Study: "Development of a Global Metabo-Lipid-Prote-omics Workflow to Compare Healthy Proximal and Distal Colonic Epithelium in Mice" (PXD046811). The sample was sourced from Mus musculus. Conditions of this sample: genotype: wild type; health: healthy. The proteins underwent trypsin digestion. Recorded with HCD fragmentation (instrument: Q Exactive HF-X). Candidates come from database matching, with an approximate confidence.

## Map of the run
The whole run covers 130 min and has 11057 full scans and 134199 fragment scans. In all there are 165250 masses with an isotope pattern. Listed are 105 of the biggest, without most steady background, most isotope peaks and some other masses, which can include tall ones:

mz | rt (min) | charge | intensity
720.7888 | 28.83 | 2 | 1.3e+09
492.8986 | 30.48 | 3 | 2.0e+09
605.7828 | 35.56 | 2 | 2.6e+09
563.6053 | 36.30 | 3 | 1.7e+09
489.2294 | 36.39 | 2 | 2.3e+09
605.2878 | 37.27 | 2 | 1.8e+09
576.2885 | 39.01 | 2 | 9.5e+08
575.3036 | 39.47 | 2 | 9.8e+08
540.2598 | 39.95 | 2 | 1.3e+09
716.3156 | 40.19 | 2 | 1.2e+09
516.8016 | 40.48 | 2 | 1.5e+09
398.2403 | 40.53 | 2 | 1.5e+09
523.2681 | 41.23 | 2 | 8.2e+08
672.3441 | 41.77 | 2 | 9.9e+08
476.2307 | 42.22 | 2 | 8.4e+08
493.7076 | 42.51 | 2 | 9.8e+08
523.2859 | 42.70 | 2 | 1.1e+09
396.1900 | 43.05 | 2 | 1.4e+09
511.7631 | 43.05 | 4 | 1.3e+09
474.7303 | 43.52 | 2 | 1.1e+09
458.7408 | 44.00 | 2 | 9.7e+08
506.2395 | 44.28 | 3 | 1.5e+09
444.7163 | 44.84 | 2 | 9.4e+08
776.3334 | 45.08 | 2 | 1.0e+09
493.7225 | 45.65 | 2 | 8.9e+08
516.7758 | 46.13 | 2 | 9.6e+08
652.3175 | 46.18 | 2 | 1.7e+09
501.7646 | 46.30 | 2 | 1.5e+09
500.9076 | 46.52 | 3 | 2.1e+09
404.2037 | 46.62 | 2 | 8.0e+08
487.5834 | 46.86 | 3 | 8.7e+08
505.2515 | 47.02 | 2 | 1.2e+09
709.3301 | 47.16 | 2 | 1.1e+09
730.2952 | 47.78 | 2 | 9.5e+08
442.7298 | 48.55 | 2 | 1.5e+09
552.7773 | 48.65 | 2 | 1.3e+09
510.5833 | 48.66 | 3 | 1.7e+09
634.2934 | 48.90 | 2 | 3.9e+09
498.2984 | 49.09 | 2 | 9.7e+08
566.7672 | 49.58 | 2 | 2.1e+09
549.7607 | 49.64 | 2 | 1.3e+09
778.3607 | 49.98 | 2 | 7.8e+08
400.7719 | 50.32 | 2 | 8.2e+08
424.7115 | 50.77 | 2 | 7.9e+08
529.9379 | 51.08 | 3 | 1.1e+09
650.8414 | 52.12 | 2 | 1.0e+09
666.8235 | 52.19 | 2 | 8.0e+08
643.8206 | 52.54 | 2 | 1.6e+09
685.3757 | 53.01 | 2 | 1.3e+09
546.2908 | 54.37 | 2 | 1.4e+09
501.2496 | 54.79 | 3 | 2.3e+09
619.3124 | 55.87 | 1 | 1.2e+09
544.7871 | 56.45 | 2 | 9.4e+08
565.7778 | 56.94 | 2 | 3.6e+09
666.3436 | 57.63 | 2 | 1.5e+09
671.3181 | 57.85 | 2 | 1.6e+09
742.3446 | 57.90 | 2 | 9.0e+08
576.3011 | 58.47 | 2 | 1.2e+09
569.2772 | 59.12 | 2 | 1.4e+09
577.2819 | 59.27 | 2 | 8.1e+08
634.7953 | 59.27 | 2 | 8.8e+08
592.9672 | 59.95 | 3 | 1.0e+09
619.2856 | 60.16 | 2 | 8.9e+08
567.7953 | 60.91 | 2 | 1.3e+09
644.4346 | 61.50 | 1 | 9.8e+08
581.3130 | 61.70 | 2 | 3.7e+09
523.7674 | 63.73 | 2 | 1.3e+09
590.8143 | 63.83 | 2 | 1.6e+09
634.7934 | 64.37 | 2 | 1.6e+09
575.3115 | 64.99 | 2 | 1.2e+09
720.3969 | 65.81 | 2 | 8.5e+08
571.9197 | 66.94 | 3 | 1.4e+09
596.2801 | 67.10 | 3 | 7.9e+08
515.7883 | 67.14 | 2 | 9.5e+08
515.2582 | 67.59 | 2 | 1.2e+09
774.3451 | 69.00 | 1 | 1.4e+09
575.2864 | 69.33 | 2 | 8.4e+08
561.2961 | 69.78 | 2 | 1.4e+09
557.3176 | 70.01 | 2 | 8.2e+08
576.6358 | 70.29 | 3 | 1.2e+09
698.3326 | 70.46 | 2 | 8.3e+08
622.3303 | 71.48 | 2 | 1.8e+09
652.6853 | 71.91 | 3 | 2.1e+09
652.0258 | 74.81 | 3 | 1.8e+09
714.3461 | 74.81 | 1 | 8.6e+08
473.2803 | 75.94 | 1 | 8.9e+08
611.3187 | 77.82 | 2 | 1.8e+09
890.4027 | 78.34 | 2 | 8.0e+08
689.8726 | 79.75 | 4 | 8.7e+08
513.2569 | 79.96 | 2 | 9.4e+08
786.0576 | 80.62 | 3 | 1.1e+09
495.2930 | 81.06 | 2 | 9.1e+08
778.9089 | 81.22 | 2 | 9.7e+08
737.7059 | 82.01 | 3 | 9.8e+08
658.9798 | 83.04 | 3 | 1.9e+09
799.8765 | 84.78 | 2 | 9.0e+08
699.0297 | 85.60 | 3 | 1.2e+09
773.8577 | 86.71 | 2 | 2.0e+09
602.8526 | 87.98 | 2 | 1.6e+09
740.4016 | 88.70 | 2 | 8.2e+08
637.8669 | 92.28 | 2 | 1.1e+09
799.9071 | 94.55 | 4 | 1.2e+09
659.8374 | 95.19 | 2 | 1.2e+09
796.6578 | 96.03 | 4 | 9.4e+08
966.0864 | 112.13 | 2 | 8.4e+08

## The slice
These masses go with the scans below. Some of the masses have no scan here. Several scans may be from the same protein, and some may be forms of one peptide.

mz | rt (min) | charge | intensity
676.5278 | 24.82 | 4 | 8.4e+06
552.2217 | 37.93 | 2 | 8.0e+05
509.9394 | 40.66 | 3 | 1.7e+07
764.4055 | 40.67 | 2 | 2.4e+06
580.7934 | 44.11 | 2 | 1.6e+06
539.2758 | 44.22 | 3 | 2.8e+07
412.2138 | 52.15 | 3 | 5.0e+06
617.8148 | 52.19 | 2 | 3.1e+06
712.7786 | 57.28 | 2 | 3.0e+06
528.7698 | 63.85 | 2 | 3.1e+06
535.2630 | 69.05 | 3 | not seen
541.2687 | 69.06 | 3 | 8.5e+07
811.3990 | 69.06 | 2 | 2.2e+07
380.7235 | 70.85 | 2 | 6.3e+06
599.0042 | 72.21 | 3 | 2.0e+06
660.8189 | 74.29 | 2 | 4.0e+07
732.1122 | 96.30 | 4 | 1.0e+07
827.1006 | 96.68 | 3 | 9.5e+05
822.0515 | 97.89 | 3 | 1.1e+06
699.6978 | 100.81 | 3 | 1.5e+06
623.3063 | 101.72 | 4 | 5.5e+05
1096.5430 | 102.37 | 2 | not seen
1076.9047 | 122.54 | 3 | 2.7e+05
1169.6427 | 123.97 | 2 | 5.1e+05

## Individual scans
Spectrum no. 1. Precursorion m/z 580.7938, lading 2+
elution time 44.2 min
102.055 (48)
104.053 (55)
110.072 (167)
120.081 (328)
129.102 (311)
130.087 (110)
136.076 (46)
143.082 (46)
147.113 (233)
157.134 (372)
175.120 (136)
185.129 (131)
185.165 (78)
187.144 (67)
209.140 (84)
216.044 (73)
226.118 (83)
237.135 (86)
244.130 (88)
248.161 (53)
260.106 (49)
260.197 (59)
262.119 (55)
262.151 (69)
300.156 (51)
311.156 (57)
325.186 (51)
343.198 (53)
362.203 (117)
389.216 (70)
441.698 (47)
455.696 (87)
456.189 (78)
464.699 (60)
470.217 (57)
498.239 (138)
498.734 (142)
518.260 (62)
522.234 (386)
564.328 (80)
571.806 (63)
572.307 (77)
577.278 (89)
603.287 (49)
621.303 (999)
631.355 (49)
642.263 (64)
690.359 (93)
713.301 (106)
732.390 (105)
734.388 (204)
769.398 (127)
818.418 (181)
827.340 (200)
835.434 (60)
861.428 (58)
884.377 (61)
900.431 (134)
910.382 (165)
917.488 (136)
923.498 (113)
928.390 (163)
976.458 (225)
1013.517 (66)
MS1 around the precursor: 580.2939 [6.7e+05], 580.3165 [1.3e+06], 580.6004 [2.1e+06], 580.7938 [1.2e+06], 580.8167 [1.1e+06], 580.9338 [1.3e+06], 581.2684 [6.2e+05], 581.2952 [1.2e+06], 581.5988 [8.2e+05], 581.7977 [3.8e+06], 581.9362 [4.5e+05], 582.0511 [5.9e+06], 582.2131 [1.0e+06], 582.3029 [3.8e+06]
Peptide: ALDETLENQK
Confidence: secure, 99%
From: Utrophin (Utrn, E9Q6R7)
Peaks accounted for:
* 147.113 = y1
* 389.216 = y3
* 518.260 = y4
* 732.390 = y6
* 861.428 = y7
* 976.458 = y8
* 185.129 = b2
* 300.156 = b3
* 129.102 = y1-H2O
* 130.087 = y1-NH3
* 157.134 = a2
* 102.055 = imm(E)

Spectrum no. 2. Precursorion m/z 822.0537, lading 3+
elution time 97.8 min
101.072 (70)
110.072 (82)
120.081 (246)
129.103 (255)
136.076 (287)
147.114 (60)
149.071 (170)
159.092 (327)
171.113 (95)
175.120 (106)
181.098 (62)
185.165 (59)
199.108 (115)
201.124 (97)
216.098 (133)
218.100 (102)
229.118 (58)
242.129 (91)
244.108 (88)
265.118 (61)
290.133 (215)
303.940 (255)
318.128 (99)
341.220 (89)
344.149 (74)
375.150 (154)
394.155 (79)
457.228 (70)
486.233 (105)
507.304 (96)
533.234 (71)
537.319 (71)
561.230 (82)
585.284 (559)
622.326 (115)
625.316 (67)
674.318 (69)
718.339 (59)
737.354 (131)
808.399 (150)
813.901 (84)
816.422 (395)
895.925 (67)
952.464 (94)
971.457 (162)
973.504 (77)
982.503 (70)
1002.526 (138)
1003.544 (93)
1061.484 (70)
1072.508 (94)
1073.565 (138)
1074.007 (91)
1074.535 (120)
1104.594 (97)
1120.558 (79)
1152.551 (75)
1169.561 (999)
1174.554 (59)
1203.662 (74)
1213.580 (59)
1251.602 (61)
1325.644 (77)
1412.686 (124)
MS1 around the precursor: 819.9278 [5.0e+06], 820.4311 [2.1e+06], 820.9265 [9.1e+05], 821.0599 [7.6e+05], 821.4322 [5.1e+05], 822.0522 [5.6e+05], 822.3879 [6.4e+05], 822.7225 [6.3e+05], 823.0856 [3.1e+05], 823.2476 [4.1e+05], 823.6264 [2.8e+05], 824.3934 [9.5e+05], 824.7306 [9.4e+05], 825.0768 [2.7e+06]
Peptide: WMGWINTYSGVPTYADDFKGR
Confidence: secure, 99%
From: Immunoglobulin heavy variable V9-3 (Ighv9-3, A0A0B4J1J5)
Peaks accounted for:
* 175.120 = y1
* 507.304 = y4
* 622.326 = y5
* 737.354 = y6
* 808.399 = y7
* 971.457 = y8
* 486.233 = y8^2+
* 1072.508 = y9
* 1169.561 = y10
* 585.284 = y10^2+
* 1325.644 = y12
* 1412.686 = y13
* 895.925 = y16^2+
* 952.464 = y17^2+
* 1074.007 = y19^2+
* 318.128 = b2
* 375.150 = b3
* 561.230 = b4
* 674.318 = b5
* 1251.602 = y11-NH3
* 290.133 = a2
* 533.234 = a4
* 171.113 = int(PT-CO)
* 181.098 = int(PT-H2O)
* 199.108 = int(PT)
* 216.098 = int(NT)
* 244.108 = int(GW)
* 265.118 = int(TY)
* 120.081 = imm(F)
* 136.076 = imm(Y)
* 159.092 = imm(W)

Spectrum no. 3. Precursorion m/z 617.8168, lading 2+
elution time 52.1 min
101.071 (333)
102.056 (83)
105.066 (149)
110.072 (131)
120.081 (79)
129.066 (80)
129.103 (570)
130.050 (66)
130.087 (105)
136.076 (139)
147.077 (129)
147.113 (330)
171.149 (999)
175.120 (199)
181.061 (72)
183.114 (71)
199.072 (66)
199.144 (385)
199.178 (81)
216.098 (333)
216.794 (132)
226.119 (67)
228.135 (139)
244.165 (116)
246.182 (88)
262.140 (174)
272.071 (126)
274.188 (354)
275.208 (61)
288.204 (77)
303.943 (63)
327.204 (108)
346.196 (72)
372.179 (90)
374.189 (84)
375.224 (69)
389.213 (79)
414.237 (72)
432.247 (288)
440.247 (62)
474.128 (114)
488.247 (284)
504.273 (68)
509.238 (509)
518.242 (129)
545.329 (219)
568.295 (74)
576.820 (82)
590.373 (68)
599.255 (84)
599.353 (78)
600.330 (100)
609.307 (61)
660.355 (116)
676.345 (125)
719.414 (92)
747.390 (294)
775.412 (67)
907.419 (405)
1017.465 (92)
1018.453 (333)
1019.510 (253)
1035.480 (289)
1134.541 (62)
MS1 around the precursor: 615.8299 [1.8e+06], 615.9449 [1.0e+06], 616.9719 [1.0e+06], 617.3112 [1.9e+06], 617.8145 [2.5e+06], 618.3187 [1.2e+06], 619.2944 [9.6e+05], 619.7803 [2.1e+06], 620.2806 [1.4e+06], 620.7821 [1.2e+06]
Peptide: SQNWEMAIKK
Confidence: probable, 90%
From: Peptidyl-prolyl cis-trans isomerase D (Ppid, Q9CR16)
Peaks accounted for:
* 147.113 = y1
* 275.208 = y2
* 590.373 = y5
* 719.414 = y6
* 216.098 = b2
* 129.103 = y1-H2O
* 130.087 = y1-NH3
* 199.072 = b2-NH3
* 609.307 = parent-NH3^2+
* 101.071 = imm(Q)
* 102.056 = imm(E)
Further peaks fit a co-eluting peptide: VVQC[Carbamidomethyl]SDLGLDK, 2+, precursor 617.31. Ions: b2 199.144, y2 262.140, b3 327.204, y3 375.224, y4 432.247, y5 545.329, y6 660.355, y7 747.390, y8 907.419, y9 1035.480, y10 1134.541

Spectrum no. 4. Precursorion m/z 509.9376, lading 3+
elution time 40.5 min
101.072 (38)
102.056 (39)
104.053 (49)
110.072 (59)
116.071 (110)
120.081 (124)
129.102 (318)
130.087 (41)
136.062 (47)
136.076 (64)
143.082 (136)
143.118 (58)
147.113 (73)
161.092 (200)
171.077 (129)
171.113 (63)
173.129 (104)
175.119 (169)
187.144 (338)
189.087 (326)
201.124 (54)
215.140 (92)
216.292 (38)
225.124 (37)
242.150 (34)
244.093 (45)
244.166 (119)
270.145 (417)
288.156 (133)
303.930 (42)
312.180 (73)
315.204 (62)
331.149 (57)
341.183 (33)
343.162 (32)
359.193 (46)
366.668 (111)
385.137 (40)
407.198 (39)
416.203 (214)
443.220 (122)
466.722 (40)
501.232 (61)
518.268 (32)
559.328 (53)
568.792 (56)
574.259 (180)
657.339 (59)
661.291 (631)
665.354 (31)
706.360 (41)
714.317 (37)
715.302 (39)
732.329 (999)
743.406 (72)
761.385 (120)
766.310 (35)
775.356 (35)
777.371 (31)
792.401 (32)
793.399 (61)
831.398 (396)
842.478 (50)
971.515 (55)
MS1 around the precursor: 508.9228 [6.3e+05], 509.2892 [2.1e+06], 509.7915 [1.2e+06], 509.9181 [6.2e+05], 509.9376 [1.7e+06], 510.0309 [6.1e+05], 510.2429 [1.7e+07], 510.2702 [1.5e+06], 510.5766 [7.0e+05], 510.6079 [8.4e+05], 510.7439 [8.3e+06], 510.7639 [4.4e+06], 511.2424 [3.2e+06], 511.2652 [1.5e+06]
Peptide: TLENVEVNGEKPAK
Confidence: probable, 90%
From: Peptidyl-prolyl cis-trans isomerase D (Ppid, Q9CR16)
Peaks accounted for:
* 147.113 = y1
* 315.204 = y3
* 743.406 = y7
* 842.478 = y8
* 971.515 = y9
* 657.339 = y12^2+
* 215.140 = b2
* 129.102 = y1-H2O
* 130.087 = y1-NH3
* 201.124 = y2-NH3
* 187.144 = a2
* 102.056 = imm(E)

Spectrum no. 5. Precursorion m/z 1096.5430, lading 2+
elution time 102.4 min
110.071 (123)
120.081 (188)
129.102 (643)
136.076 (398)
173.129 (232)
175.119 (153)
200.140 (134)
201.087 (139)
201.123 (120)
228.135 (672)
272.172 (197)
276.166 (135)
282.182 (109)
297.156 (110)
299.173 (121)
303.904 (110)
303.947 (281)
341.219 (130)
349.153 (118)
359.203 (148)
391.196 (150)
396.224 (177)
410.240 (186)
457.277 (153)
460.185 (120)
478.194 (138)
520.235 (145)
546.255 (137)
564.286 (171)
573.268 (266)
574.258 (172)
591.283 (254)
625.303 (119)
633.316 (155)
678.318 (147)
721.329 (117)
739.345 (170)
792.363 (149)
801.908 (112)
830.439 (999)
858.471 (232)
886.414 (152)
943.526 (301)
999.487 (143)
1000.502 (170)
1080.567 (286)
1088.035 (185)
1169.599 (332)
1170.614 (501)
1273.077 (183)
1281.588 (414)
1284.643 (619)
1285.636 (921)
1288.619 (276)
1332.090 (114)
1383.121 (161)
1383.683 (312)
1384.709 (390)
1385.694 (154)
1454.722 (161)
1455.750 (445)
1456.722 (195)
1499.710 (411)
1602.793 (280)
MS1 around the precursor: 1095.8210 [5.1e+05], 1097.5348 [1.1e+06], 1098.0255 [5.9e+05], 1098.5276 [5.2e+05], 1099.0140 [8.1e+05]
Peptide: EAYNLFAVN[Deamidated]GILFNHESPR
Confidence: secure, 99%
From: GDP-mannose 4,6 dehydratase (Gmds, Q8K0C9)
Peaks accounted for:
* 175.119 = y1
* 272.172 = y2
* 359.203 = y3
* 625.303 = y5
* 739.345 = y6
* 886.414 = y7
* 999.487 = y8
* 1169.599 = y10
* 1284.643 = y11
* 1383.683 = y12
* 1454.722 = y13
* 201.087 = b2
* 478.194 = b4
* 591.283 = b5
* 460.185 = b4-H2O
* 573.268 = b5-H2O
* 574.258 = b5-NH3
* 721.329 = b6-NH3
* 792.363 = b7-NH3
* 1088.035 = parent-NH3^2+
* 391.196 = int(YNL)
* 110.071 = imm(H)
* 120.081 = imm(F)
* 136.076 = imm(Y)
* 1285.636 = y11 13C

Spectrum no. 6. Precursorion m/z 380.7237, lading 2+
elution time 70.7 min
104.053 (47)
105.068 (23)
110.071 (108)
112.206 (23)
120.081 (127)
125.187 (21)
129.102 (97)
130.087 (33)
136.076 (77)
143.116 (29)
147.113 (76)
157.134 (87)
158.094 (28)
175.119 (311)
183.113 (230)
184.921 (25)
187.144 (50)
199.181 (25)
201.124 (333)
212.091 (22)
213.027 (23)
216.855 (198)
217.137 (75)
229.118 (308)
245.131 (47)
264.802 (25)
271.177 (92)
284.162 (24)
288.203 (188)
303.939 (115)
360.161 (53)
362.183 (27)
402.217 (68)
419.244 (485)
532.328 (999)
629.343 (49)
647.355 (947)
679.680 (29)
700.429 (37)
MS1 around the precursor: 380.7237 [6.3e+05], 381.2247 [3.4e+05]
Peptide: unknown

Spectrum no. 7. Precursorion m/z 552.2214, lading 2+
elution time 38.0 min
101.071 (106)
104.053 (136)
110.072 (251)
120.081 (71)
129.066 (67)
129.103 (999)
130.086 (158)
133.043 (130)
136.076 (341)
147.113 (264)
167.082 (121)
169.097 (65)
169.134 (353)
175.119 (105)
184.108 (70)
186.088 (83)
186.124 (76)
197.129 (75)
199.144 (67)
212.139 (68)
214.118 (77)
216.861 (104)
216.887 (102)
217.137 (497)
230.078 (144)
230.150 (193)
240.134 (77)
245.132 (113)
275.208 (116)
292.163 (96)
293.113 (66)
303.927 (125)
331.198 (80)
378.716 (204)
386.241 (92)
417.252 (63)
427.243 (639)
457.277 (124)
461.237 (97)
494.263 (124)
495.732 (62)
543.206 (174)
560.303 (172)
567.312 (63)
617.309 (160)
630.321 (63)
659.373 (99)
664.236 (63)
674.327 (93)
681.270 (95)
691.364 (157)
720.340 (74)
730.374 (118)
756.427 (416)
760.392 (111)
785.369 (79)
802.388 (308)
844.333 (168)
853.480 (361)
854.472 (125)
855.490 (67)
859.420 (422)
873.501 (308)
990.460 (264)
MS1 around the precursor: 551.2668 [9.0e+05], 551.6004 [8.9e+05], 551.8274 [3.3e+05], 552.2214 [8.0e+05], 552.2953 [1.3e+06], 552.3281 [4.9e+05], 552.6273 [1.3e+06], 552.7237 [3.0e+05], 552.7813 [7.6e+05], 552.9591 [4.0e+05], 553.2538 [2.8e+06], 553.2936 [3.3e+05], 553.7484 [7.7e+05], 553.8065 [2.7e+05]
Peptide: QMYQDC[Carbamidomethyl]MK
Confidence: probable, 90%
From: Probable E3 ubiquitin-protein ligase IRF2BPL (Irf2bpl, Q8K3X4)
Peaks accounted for:
* 147.113 = y1
* 681.270 = y5
* 844.333 = y6
* 129.103 = y1-H2O
* 130.086 = y1-NH3
* 664.236 = y5-NH3
* 101.071 = a1
* 543.206 = parent-H2O^2+
* 104.053 = imm(M)
* 133.043 = imm(C(cam))
* 136.076 = imm(Y)
Further peaks fit a co-eluting peptide: IMEYYEKK, 2+, precursor 552.28. Ions: b2 245.132, y2 275.208, y4 567.312, y5 730.374, y6 859.420, y7 990.460

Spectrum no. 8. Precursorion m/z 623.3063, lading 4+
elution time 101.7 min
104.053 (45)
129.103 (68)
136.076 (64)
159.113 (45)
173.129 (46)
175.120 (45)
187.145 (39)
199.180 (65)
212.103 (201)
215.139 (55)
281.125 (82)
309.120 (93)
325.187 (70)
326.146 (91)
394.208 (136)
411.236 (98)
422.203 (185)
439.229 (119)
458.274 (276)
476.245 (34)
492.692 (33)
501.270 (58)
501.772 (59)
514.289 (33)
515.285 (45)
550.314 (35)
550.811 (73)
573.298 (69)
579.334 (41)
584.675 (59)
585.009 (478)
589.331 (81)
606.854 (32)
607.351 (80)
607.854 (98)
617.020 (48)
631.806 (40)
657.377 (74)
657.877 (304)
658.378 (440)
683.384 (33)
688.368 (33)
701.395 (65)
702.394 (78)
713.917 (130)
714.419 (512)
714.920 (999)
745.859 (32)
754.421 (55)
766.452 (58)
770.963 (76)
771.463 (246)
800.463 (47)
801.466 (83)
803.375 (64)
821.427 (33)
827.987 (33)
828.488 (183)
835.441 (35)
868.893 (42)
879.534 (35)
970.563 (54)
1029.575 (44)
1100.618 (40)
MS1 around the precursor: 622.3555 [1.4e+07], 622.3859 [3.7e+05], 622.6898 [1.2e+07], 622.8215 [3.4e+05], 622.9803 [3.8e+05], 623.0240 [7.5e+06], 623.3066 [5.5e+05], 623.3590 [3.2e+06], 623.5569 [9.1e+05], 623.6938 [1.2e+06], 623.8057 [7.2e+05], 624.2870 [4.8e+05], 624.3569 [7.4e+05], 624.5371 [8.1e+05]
Peptide: LRDLQGAMDDLDADMKEVEAVR
Confidence: probable, 90%
From: Utrophin (Utrn, E9Q6R7)
Peaks accounted for:
* 175.120 = y1
* 631.806 = y11^2+
* 745.859 = y13^2+
* 803.375 = y14^2+
* 868.893 = y15^2+
* 683.384 = b6
* 754.421 = b7
* 104.053 = imm(M)
Further peaks fit a co-eluting peptide: GGPNIITLADIVKDPVSR, 3+, precursor 622.36. Ions: b3 212.103, b4 326.146, b5 439.229, y4 458.274, y5 573.298, y6 701.395, y7 800.463

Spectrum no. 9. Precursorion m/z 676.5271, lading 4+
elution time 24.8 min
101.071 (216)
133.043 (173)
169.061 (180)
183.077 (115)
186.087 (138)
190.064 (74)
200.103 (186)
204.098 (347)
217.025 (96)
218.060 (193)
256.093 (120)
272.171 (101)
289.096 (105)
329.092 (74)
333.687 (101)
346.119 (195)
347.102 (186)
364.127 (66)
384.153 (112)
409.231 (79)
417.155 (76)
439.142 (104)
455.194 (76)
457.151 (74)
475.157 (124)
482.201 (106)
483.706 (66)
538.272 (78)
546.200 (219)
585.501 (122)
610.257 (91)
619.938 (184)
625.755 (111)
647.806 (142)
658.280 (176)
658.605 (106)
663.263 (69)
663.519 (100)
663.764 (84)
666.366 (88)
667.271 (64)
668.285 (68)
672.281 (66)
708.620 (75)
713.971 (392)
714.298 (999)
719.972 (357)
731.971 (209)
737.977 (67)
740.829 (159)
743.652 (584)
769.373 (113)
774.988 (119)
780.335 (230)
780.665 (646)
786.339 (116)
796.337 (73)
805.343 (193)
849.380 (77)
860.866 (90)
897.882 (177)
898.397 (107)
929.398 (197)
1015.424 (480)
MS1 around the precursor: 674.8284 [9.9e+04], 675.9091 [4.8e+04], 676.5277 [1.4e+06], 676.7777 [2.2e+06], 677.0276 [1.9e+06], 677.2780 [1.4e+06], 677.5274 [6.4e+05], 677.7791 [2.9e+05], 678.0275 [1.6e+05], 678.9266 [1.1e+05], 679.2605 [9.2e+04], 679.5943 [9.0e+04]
Peptide: [Acetyl]-SGC[Carbamidomethyl]QAQGDC[Carbamidomethyl]C[Carbamidomethyl]SRPC[Carbamidomethyl]GAQDKEHPR
Confidence: secure, 99%
From: Methylthioribulose-1-phosphate dehydratase (Apip, Q9WVQ5)
Peaks accounted for:
* 272.171 = y2
* 409.231 = y3
* 538.272 = y4
* 666.366 = y5
* 333.687 = y5^2+
* 647.806 = y11^2+
* 769.373 = y13^2+
* 849.380 = y14^2+
* 929.398 = y15^2+
* 619.938 = y15^3+
* 658.280 = y16^3+
* 1015.424 = y17^2+
* 719.972 = y18^3+
* 743.652 = y19^3+
* 786.339 = y20^3+
* 347.102 = b3
* 475.157 = b4
* 546.200 = b5
* 169.061 = b2-H2O
* 329.092 = b3-H2O
* 457.151 = b4-H2O
* 672.281 = parent-NH3^4+
* 289.096 = int(C[Carbamidomethyl]GA)
* 346.119 = int(GC[Carbamidomethyl]Q)
* 417.155 = int(GC[Carbamidomethyl]QA)
* 101.071 = imm(Q)
* 133.043 = imm(C(cam))

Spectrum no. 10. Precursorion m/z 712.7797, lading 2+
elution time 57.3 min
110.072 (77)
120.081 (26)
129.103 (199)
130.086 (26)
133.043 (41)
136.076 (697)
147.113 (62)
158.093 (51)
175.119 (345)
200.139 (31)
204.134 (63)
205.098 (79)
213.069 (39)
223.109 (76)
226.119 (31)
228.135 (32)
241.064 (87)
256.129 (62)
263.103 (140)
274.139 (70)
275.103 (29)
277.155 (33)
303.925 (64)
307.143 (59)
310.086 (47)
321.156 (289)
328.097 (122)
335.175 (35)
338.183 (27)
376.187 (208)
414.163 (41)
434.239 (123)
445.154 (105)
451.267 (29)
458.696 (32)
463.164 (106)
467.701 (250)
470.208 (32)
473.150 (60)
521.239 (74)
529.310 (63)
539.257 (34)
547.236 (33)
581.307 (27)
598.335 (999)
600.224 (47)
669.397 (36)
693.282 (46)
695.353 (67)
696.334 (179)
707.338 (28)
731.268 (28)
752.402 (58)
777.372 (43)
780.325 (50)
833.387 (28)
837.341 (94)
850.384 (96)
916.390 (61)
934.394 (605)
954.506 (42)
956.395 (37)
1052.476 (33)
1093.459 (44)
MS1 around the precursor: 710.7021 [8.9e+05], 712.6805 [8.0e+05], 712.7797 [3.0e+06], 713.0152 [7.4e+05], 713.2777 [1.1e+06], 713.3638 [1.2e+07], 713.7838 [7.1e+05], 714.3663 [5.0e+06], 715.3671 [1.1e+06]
Peptide: C[Pyro-carbamidomethyl]PSYPGSGDGEMGK
Confidence: favoured, 75%
From: GDP-mannose 4,6 dehydratase (Gmds, Q8K0C9), if the peptide is right
Peaks accounted for:
* 147.113 = y1
* 204.134 = y2
* 335.175 = y3
* 521.239 = y5
* 693.282 = y7
* 780.325 = y8
* 837.341 = y9
* 934.394 = y10
* 467.701 = y10^2+
* 241.064 = b2
* 328.097 = b3
* 129.103 = y1-H2O
* 130.086 = y1-NH3
* 916.390 = y10-H2O
* 458.696 = y10-H2O^2+
* 310.086 = b3-H2O
* 473.150 = b4-H2O
* 213.069 = a2
* 414.163 = int(PGSGD)
* 136.076 = imm(Y)

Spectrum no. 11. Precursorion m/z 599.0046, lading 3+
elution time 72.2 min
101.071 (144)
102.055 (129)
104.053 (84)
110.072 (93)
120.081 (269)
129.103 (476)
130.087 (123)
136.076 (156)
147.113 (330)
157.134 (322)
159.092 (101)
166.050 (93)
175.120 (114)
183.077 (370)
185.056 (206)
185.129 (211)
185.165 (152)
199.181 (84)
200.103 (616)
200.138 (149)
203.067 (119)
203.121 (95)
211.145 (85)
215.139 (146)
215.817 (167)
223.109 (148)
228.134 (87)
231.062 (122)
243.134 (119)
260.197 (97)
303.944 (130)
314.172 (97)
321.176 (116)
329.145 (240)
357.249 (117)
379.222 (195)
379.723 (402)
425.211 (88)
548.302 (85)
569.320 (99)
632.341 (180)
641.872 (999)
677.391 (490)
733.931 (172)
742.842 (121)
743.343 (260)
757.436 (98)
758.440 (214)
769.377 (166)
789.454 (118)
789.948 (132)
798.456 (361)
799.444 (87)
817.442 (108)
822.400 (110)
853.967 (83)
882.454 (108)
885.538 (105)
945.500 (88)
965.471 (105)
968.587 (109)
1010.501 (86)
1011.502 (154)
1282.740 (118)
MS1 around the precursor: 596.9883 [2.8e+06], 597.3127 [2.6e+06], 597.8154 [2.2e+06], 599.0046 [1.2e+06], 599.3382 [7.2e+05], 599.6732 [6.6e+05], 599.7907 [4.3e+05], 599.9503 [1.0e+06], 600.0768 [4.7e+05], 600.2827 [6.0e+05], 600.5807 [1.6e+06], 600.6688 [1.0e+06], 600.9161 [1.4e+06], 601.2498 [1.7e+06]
Peptide: AQEIAPGDKAIQAELLK
Confidence: probable, 90%
From: Peptidyl-prolyl cis-trans isomerase D (Ppid, Q9CR16)
Peaks accounted for:
* 147.113 = y1
* 260.197 = y2
* 885.538 = y8
* 1282.740 = y12
* 641.872 = y12^2+
* 677.391 = y13^2+
* 733.931 = y14^2+
* 798.456 = y15^2+
* 200.103 = b2
* 329.145 = b3
* 129.103 = y1-H2O
* 130.087 = y1-NH3
* 789.454 = y15-H2O^2+
* 789.948 = y15-NH3^2+
* 853.967 = y16-NH3^2+
* 183.077 = b2-NH3
* 314.172 = int(EIA)
* 101.071 = imm(Q)
* 102.055 = imm(E)

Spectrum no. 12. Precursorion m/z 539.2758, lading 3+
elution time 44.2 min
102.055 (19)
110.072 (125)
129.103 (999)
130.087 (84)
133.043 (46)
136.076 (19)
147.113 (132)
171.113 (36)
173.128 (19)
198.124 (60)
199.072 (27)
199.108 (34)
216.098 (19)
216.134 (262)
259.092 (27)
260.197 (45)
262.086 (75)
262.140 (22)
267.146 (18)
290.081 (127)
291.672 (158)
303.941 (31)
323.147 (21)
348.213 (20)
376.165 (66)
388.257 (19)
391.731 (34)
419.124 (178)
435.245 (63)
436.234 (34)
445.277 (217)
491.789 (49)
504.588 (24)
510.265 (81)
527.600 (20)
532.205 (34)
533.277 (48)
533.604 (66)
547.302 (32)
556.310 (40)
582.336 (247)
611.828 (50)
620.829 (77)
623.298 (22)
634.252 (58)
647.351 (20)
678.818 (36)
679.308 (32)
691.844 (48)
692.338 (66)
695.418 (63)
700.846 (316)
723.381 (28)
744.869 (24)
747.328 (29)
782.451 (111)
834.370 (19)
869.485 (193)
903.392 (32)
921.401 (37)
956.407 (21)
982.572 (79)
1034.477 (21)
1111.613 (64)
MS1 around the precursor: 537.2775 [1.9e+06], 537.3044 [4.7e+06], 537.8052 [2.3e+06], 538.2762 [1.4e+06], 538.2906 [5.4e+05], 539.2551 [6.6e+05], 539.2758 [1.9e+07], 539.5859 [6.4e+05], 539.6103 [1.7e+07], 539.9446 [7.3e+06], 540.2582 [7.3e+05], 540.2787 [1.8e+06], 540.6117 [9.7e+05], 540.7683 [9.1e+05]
Peptide: SKC[Carbamidomethyl]EELSSLHGQLK
Confidence: secure, 99%
From: Ribosome-binding protein 1 (Rrbp1, Q99PL5)
Peaks accounted for:
* 147.113 = y1
* 260.197 = y2
* 388.257 = y3
* 445.277 = y4
* 582.336 = y5
* 291.672 = y5^2+
* 695.418 = y6
* 348.213 = y6^2+
* 782.451 = y7
* 391.731 = y7^2+
* 869.485 = y8
* 435.245 = y8^2+
* 982.572 = y9
* 491.789 = y9^2+
* 1111.613 = y10
* 556.310 = y10^2+
* 620.829 = y11^2+
* 700.846 = y12^2+
* 510.265 = y13^3+
* 216.134 = b2
* 376.165 = b3
* 634.252 = b5
* 747.328 = b6
* 834.370 = b7
* 921.401 = b8
* 1034.477 = b9
* 678.818 = b12^2+
* 129.103 = y1-H2O
* 130.087 = y1-NH3
* 547.302 = y10-H2O^2+
* 611.828 = y11-H2O^2+
* 691.844 = y12-H2O^2+
* 692.338 = y12-NH3^2+
* 198.124 = b2-H2O
* 199.108 = b2-NH3
* 903.392 = b8-H2O
* 533.277 = parent-H2O^3+
* 533.604 = parent-NH3^3+
* 259.092 = int(EE)
* 262.086 = int(C[Carbamidomethyl]E-CO)
* 290.081 = int(C[Carbamidomethyl]E)
* 323.147 = int(HGQ)
* 419.124 = int(C[Carbamidomethyl]EE)
* 436.234 = int(LHGQ)
* 532.205 = int(C[Carbamidomethyl]EEL)
* 102.055 = imm(E)
* 110.072 = imm(H)
* 133.043 = imm(C(cam))

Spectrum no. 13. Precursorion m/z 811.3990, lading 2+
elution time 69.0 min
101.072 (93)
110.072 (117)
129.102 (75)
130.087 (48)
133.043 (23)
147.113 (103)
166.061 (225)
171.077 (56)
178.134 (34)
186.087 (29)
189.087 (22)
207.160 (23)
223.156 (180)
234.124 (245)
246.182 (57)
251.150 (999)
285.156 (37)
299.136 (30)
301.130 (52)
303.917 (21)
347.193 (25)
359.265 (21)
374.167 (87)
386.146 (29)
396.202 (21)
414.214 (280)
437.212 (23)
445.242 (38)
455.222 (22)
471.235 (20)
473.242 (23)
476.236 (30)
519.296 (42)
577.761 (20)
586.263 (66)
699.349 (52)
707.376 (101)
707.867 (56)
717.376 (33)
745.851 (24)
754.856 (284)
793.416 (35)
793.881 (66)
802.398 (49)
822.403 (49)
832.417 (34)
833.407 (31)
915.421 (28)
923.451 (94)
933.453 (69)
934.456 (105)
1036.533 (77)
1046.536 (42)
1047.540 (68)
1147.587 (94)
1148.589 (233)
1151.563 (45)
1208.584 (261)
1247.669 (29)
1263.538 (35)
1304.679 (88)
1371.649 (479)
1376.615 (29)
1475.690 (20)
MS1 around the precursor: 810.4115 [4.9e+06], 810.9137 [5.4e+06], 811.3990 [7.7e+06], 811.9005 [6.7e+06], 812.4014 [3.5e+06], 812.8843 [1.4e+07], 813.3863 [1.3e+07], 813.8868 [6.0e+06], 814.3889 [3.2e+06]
Peptide: LHYGDLTDSTC[Carbamidomethyl]LVK
Confidence: secure, 99%
From: GDP-mannose 4,6 dehydratase (Gmds, Q8K0C9)
Peaks accounted for:
* 147.113 = y1
* 246.182 = y2
* 359.265 = y3
* 519.296 = y4
* 707.376 = y6
* 822.403 = y7
* 923.451 = y8
* 1036.533 = y9
* 1151.563 = y10
* 1208.584 = y11
* 1371.649 = y12
* 754.856 = y13^2+
* 251.150 = b2
* 414.214 = b3
* 471.235 = b4
* 586.263 = b5
* 699.349 = b6
* 915.421 = b8
* 1263.538 = b11
* 1376.615 = b12
* 1475.690 = b13
* 129.102 = y1-H2O
* 130.087 = y1-NH3
* 745.851 = y13-H2O^2+
* 396.202 = b3-H2O
* 223.156 = a2
* 802.398 = parent-H2O^2+
* 301.130 = int(HY)
* 110.072 = imm(H)
* 133.043 = imm(C(cam))
Further peaks fit a co-eluting peptide: STQGVTLTDLQEAEK, 2+, precursor 810.41. Ions: b2 189.087, y3 347.193, b4 374.167, y4 476.236, y6 717.376, y8 933.453, y9 1046.536, y10 1147.587

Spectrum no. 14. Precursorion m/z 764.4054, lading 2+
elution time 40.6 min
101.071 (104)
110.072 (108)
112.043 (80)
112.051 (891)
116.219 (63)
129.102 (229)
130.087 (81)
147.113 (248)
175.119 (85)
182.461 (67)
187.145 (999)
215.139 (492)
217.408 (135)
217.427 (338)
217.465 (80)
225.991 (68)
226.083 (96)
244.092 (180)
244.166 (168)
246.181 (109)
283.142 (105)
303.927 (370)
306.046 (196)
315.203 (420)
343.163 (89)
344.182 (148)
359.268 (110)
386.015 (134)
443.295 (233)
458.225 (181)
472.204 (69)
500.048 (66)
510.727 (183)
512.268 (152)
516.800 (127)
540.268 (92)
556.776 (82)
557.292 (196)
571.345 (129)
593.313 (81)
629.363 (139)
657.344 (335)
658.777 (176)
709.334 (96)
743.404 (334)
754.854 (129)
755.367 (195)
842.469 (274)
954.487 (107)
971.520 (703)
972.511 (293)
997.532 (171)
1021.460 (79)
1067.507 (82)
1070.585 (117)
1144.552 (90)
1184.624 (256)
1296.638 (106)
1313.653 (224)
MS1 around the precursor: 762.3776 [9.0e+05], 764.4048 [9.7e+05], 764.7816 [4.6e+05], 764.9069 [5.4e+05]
The same neutral mass as scan 4, in a different charge state and at about the same time. Recurring here: scan 4's b2, y1, y3, y7, y8, y9 and y12^2+.
Peptide: TLENVEVNGEKPAK
Confidence: secure, 99%
From: Peptidyl-prolyl cis-trans isomerase D (Ppid, Q9CR16)
Peaks accounted for:
* 147.113 = y1
* 315.203 = y3
* 443.295 = y4
* 629.363 = y6
* 743.404 = y7
* 842.469 = y8
* 971.520 = y9
* 1070.585 = y10
* 1184.624 = y11
* 657.344 = y12^2+
* 215.139 = b2
* 344.182 = b3
* 458.225 = b4
* 557.292 = b5
* 129.102 = y1-H2O
* 130.087 = y1-NH3
* 954.487 = y9-NH3
* 1296.638 = y12-NH3
* 540.268 = b5-NH3
* 1067.507 = b10-H2O
* 187.145 = a2
* 226.083 = int(EN-H2O)
* 244.092 = int(EN)
* 343.163 = int(ENV)
* 472.204 = int(ENVE)

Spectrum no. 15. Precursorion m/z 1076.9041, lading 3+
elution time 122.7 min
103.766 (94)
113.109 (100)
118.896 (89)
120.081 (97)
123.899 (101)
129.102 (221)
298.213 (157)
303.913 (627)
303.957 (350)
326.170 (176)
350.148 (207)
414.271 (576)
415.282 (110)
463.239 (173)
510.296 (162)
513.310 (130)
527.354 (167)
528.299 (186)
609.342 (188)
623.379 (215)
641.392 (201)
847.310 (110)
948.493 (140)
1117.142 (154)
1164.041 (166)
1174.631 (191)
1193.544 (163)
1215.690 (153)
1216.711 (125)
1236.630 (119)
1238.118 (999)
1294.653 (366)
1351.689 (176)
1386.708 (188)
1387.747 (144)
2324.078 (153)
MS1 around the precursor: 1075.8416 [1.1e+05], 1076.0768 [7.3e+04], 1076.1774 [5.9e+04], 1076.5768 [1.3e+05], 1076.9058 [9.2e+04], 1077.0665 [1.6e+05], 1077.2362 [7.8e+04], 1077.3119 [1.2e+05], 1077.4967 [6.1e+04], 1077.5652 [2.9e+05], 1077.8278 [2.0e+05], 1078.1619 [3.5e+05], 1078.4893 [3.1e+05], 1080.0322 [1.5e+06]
Peptide: ETLLALLPGLSISAHQNYAEWLQEFKEK
Confidence: uncertain, 60%
From: Ribosome-binding protein 1 (Rrbp1, Q99PL5), if the peptide is right
Peaks accounted for:
* 1236.630 = y9
* 1238.118 = y21^2+
* 1294.653 = y22^2+
* 1386.708 = y24^2+
* 528.299 = b5
* 641.392 = b6
* 129.102 = y1-H2O
* 326.170 = b3-H2O
* 510.296 = b5-H2O
* 623.379 = b6-H2O
* 298.213 = int(LLA)
* 120.081 = imm(F)

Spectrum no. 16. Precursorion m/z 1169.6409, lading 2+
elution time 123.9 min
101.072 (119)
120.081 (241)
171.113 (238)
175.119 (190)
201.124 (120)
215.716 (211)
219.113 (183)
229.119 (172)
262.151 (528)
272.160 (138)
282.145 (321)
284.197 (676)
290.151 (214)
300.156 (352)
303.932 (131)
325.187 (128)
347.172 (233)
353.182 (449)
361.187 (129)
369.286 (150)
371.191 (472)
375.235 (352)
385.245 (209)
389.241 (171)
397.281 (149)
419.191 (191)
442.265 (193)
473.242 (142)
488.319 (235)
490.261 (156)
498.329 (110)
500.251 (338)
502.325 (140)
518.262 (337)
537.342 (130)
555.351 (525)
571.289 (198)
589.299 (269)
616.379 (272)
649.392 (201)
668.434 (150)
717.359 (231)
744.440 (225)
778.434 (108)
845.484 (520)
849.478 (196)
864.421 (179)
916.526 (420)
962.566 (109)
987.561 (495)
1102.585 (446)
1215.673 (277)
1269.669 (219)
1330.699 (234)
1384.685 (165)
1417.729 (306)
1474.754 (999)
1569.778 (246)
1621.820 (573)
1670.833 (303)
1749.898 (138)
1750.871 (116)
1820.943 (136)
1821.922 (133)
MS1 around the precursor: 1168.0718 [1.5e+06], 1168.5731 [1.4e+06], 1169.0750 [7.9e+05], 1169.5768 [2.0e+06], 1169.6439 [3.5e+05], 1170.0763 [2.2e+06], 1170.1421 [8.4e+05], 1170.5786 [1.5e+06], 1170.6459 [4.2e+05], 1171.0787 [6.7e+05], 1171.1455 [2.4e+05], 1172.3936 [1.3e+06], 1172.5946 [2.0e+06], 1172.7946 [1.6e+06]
Peptide: VALITGITGQDGSYLAEFLLEK
Confidence: probable, 90%
From: GDP-mannose 4,6 dehydratase (Gmds, Q8K0C9)
Peaks accounted for:
* 389.241 = y3
* 502.325 = y4
* 649.392 = y5
* 778.434 = y6
* 849.478 = y7
* 962.566 = y8
* 1269.669 = y11
* 1384.685 = y12
* 1569.778 = y14
* 1670.833 = y15
* 171.113 = b2
* 284.197 = b3
* 397.281 = b4
* 498.329 = b5
* 555.351 = b6
* 668.434 = b7
* 537.342 = b6-H2O
* 369.286 = a4
* 272.160 = int(ITG)
* 385.245 = int(LITG)
* 101.072 = imm(Q)
* 120.081 = imm(F)
Further peaks fit a co-eluting peptide: EVAAFAQFGSDLDAATQQLLSR, 2+, precursor 1169.58. Ions: y1 175.119, b2 229.119, y2 262.151, b3 300.156, b4 371.191, y3 375.235, y4 488.319, b5 518.262, b6 589.299, y5 616.379, b7 717.359, y6 744.440, y7 845.484, b8 864.421, y8 916.526, y9 987.561, y10 1102.585, y11 1215.673, y12 1330.699, y13 1417.729, y14 1474.754, y15 1621.820

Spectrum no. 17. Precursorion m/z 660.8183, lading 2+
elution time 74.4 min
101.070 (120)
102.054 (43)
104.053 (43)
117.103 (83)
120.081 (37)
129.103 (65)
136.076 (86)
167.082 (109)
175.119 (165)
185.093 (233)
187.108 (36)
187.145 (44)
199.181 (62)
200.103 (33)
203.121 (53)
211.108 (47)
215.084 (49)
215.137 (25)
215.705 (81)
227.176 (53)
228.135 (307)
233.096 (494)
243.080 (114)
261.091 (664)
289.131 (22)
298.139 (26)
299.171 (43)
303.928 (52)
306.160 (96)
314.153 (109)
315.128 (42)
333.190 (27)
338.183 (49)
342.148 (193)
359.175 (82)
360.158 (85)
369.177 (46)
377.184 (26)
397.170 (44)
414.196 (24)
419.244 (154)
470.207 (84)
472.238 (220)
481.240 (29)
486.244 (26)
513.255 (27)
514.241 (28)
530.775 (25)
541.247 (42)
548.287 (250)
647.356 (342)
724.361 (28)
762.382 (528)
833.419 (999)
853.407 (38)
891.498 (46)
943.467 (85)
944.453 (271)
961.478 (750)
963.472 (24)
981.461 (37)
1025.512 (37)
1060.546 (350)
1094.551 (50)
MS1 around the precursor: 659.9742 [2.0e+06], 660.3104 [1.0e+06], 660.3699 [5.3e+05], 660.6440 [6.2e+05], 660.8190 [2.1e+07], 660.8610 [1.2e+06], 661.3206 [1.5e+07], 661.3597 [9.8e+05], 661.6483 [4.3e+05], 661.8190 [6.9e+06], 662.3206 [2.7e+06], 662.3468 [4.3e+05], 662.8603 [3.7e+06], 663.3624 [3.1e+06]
Peptide: EMVQADVELMR
Confidence: secure, 99%
From: GDP-mannose 4,6 dehydratase (Gmds, Q8K0C9)
Peaks accounted for:
* 175.119 = y1
* 306.160 = y2
* 419.244 = y3
* 548.287 = y4
* 647.356 = y5
* 762.382 = y6
* 833.419 = y7
* 961.478 = y8
* 481.240 = y8^2+
* 1060.546 = y9
* 530.775 = y9^2+
* 261.091 = b2
* 360.158 = b3
* 289.131 = y2-NH3
* 943.467 = y8-H2O
* 944.453 = y8-NH3
* 472.238 = y8-H2O^2+
* 243.080 = b2-H2O
* 342.148 = b3-H2O
* 470.207 = b4-H2O
* 541.247 = b5-H2O
* 102.054 = a1
* 233.096 = a2
* 200.103 = int(QA)
* 228.135 = int(VQ)
* 299.171 = int(VQA)
* 315.128 = int(QAD)
* 359.175 = int(MVQ)
* 414.196 = int(VQAD)
* 101.070 = imm(Q)
* 104.053 = imm(M)
Further peaks fit a co-eluting peptide: IIIQESALDYR, 2+, precursor 660.86. Ions: b2 227.176, y2 338.183, y6 724.361, y7 853.407, y8 981.461, y9 1094.551

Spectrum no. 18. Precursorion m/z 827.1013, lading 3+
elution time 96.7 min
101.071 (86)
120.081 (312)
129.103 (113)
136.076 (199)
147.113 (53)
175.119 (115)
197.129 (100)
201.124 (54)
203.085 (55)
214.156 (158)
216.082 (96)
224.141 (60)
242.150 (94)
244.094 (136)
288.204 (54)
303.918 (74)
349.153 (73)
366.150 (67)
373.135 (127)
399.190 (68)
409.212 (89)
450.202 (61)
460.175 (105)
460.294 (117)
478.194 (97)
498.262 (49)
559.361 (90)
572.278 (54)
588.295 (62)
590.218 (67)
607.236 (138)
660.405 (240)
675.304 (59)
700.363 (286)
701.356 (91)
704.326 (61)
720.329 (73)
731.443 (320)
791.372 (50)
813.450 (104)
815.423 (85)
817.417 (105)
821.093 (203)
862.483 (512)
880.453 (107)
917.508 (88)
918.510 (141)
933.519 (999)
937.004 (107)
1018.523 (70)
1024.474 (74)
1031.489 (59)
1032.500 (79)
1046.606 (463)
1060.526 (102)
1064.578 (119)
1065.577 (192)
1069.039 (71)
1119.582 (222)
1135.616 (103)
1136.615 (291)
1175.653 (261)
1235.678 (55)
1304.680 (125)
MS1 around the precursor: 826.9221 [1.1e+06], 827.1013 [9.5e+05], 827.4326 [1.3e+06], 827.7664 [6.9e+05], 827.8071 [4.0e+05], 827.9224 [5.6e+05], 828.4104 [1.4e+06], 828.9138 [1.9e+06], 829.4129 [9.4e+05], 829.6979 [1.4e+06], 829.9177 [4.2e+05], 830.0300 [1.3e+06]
Peptide: QLTTYLTDRIDAFQLPQEAQK
Confidence: probable, 90%
From: Utrophin (Utrn, E9Q6R7)
Peaks accounted for:
* 147.113 = y1
* 700.363 = y6
* 813.450 = y7
* 880.453 = y15^2+
* 937.004 = y16^2+
* 1018.523 = y17^2+
* 1069.039 = y18^2+
* 1119.582 = y19^2+
* 242.150 = b2
* 129.103 = y1-H2O
* 1060.526 = y18-NH3^2+
* 224.141 = b2-H2O
* 101.071 = a1
* 214.156 = a2
* 821.093 = parent-H2O^3+
* 120.081 = imm(F)
* 136.076 = imm(Y)
Further peaks fit a co-eluting peptide: FSNEEIAMATVTALR, 2+, precursor 826.92. Ions: y1 175.119, y2 288.204, b3 349.153, b4 478.194, y5 559.361, b5 607.236, y6 660.405, y7 731.443, y8 862.483, y9 933.519, y10 1046.606, y11 1175.653

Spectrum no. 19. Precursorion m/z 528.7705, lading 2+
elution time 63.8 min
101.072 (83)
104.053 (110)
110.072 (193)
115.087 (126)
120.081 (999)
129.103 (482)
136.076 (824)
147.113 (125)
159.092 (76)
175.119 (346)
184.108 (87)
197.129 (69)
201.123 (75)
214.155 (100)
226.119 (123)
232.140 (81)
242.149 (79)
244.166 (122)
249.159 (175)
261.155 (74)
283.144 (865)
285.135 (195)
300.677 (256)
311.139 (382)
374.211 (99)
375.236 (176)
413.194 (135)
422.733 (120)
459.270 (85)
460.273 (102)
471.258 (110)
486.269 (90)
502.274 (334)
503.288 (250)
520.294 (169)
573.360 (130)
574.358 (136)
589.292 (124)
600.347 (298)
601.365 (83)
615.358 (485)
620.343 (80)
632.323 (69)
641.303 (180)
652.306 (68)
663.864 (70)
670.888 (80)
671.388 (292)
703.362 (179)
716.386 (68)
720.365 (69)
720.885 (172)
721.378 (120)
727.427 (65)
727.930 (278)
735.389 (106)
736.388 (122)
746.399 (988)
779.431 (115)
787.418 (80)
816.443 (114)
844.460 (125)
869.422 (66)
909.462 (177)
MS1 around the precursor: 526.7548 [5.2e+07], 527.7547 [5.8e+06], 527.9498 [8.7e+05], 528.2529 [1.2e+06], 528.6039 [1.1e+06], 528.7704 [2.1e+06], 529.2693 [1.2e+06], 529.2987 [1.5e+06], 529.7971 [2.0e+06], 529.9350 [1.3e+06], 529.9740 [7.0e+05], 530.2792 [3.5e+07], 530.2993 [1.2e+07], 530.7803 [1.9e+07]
Peptide: FYMLQQAR
Confidence: secure, 99%
From: Utrophin (Utrn, E9Q6R7)
Peaks accounted for:
* 175.119 = y1
* 374.211 = y3
* 502.274 = y4
* 615.358 = y5
* 746.399 = y6
* 909.462 = y7
* 311.139 = b2
* 283.144 = a2
* 214.155 = int(LQ-CO)
* 242.149 = int(LQ)
* 101.072 = imm(Q)
* 104.053 = imm(M)
* 120.081 = imm(F)
* 136.076 = imm(Y)
Further peaks fit a co-eluting peptide: FHQLDIDNPQSIR, 3+, precursor 528.27. Ions: b2 285.135, y3 375.236, b3 413.194, y5 600.347, b5 641.303, b7 869.422

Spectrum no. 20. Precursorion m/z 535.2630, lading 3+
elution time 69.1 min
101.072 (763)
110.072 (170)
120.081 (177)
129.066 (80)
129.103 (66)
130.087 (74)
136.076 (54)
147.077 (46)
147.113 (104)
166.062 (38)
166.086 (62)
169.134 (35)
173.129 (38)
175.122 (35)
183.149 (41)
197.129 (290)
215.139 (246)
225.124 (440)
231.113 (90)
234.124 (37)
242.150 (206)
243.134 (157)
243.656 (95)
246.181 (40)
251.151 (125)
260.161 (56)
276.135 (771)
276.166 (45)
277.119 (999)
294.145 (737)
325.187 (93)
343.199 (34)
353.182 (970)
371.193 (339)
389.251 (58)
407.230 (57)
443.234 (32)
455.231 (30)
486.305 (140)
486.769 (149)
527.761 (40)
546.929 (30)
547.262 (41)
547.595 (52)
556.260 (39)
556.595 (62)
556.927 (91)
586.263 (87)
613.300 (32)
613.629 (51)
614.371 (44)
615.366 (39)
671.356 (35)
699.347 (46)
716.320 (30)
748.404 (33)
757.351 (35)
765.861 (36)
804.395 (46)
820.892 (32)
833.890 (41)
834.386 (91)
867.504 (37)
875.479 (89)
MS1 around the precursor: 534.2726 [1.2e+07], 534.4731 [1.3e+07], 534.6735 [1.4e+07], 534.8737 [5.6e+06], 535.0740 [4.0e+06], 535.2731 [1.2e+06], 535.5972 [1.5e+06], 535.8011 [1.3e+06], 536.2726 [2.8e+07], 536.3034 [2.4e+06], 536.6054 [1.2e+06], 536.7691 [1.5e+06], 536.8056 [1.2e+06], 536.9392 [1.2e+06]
Peptide: LHYGDLTDST[Dehydrated]C[Carbamidomethyl]LVK
Confidence: outside chance, 20%
Other possibilities: LHYGDLTDS[Dehydrated]TC[Carbamidomethyl]LVK, outside chance, 15%
Positional isomers that this scan does not fully resolve.
From: GDP-mannose 4,6 dehydratase (Gmds, Q8K0C9), if the peptide is right
Peaks accounted for, taking the likeliest candidate:
* 147.113 = y1
* 246.181 = y2
* 804.395 = y7
* 251.151 = b2
* 586.263 = b5
* 699.347 = b6
* 129.103 = y1-H2O
* 130.087 = y1-NH3
* 671.356 = y6-H2O
* 110.072 = imm(H)
* 136.076 = imm(Y)

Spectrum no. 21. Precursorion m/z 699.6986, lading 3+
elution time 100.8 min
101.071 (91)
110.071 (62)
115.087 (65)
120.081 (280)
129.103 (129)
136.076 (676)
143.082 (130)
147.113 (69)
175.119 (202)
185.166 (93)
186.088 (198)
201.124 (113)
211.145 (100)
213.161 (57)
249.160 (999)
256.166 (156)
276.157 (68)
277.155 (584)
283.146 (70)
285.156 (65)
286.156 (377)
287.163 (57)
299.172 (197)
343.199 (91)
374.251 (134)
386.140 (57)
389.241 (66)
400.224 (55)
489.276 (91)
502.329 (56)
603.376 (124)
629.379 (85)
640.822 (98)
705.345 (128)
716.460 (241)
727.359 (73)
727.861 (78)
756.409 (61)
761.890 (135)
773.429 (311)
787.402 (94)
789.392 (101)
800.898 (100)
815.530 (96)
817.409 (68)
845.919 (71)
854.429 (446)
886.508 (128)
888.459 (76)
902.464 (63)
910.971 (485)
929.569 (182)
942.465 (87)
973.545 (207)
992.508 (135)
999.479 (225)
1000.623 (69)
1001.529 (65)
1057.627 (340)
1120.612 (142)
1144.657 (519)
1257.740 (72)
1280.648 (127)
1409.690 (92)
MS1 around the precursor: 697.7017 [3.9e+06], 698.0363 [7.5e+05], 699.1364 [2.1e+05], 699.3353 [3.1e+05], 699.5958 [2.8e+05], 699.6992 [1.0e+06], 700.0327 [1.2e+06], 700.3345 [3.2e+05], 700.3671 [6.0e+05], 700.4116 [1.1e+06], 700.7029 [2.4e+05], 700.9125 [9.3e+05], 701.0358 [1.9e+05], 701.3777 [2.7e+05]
Peptide: IYLGQLEC[Carbamidomethyl]FSLGNLDAKR
Confidence: secure, 99%
From: GDP-mannose 4,6 dehydratase (Gmds, Q8K0C9)
Peaks accounted for:
* 175.119 = y1
* 374.251 = y3
* 489.276 = y4
* 773.429 = y7
* 886.508 = y8
* 973.545 = y9
* 1120.612 = y10
* 1280.648 = y11
* 640.822 = y11^2+
* 1409.690 = y12
* 705.345 = y12^2+
* 761.890 = y13^2+
* 854.429 = y15^2+
* 910.971 = y16^2+
* 992.508 = y17^2+
* 277.155 = b2
* 756.409 = y7-NH3
* 817.409 = y14-NH3^2+
* 845.919 = y15-NH3^2+
* 902.464 = y16-NH3^2+
* 249.160 = a2
* 186.088 = int(GQ)
* 201.124 = int(SL)
* 285.156 = int(LGN)
* 299.172 = int(LGQ)
* 101.071 = imm(Q)
* 120.081 = imm(F)
* 136.076 = imm(Y)

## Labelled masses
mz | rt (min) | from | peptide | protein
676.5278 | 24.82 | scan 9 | [Acetyl]-SGC[Carbamidomethyl]QAQGDC[Carbamidomethyl]C[Carbamidomethyl]SRPC[Carbamidomethyl]GAQDKEHPR | Apip
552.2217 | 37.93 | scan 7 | QMYQDC[Carbamidomethyl]MK | Irf2bpl
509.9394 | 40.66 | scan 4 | TLENVEVNGEKPAK | Ppid
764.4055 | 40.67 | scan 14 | TLENVEVNGEKPAK | Ppid
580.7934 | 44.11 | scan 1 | ALDETLENQK | Utrn
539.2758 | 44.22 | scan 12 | SKC[Carbamidomethyl]EELSSLHGQLK | Rrbp1
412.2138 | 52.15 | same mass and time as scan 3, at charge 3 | SQNWEMAIKK | Ppid
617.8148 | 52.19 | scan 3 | SQNWEMAIKK | Ppid
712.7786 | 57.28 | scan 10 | C[Pyro-carbamidomethyl]PSYPGSGDGEMGK (uncertain) | Gmds, if the peptide is right
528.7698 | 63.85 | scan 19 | FYMLQQAR | Utrn
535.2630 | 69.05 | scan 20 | LHYGDLTDST[Dehydrated]C[Carbamidomethyl]LVK (only a guess) | Gmds, if the peptide is right
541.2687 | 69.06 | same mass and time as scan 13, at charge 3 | LHYGDLTDSTC[Carbamidomethyl]LVK | Gmds
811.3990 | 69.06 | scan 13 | LHYGDLTDSTC[Carbamidomethyl]LVK | Gmds
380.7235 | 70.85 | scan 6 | unassigned | -
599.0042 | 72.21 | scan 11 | AQEIAPGDKAIQAELLK | Ppid
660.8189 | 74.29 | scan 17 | EMVQADVELMR | Gmds
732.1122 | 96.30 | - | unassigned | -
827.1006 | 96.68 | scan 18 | QLTTYLTDRIDAFQLPQEAQK | Utrn
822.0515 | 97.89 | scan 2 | WMGWINTYSGVPTYADDFKGR | Ighv9-3
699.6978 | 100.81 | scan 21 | IYLGQLEC[Carbamidomethyl]FSLGNLDAKR | Gmds
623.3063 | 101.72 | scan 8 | LRDLQGAMDDLDADMKEVEAVR | Utrn
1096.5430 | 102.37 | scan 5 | EAYNLFAVN[Deamidated]GILFNHESPR | Gmds
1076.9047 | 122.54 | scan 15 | ETLLALLPGLSISAHQNYAEWLQEFKEK (uncertain) | Rrbp1, if the peptide is right
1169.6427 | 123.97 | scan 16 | VALITGITGQDGSYLAEFLLEK | Gmds

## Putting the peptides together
- Scans 1, 8, 18 and 19: 4 peptides of Utrophin (Utrn, E9Q6R7). These scans cover residues 952-961, 1359-1379, 2357-2364 and 2691-2712 of its 3430 residues.
- Scans 3, 4, 11 and 14: 3 peptides of Peptidyl-prolyl cis-trans isomerase D (Ppid, Q9CR16). These scans cover residues 161-174, 236-245 and 333-349 of its 370 residues.
- Scans 5, 13, 16, 17 and 21: 5 peptides of GDP-mannose 4,6 dehydratase (Gmds, Q8K0C9). These scans cover residues 25-46, 82-95, 195-213, 230-247 and 357-367 of its 372 residues. Scans 10 and 20 may belong here too.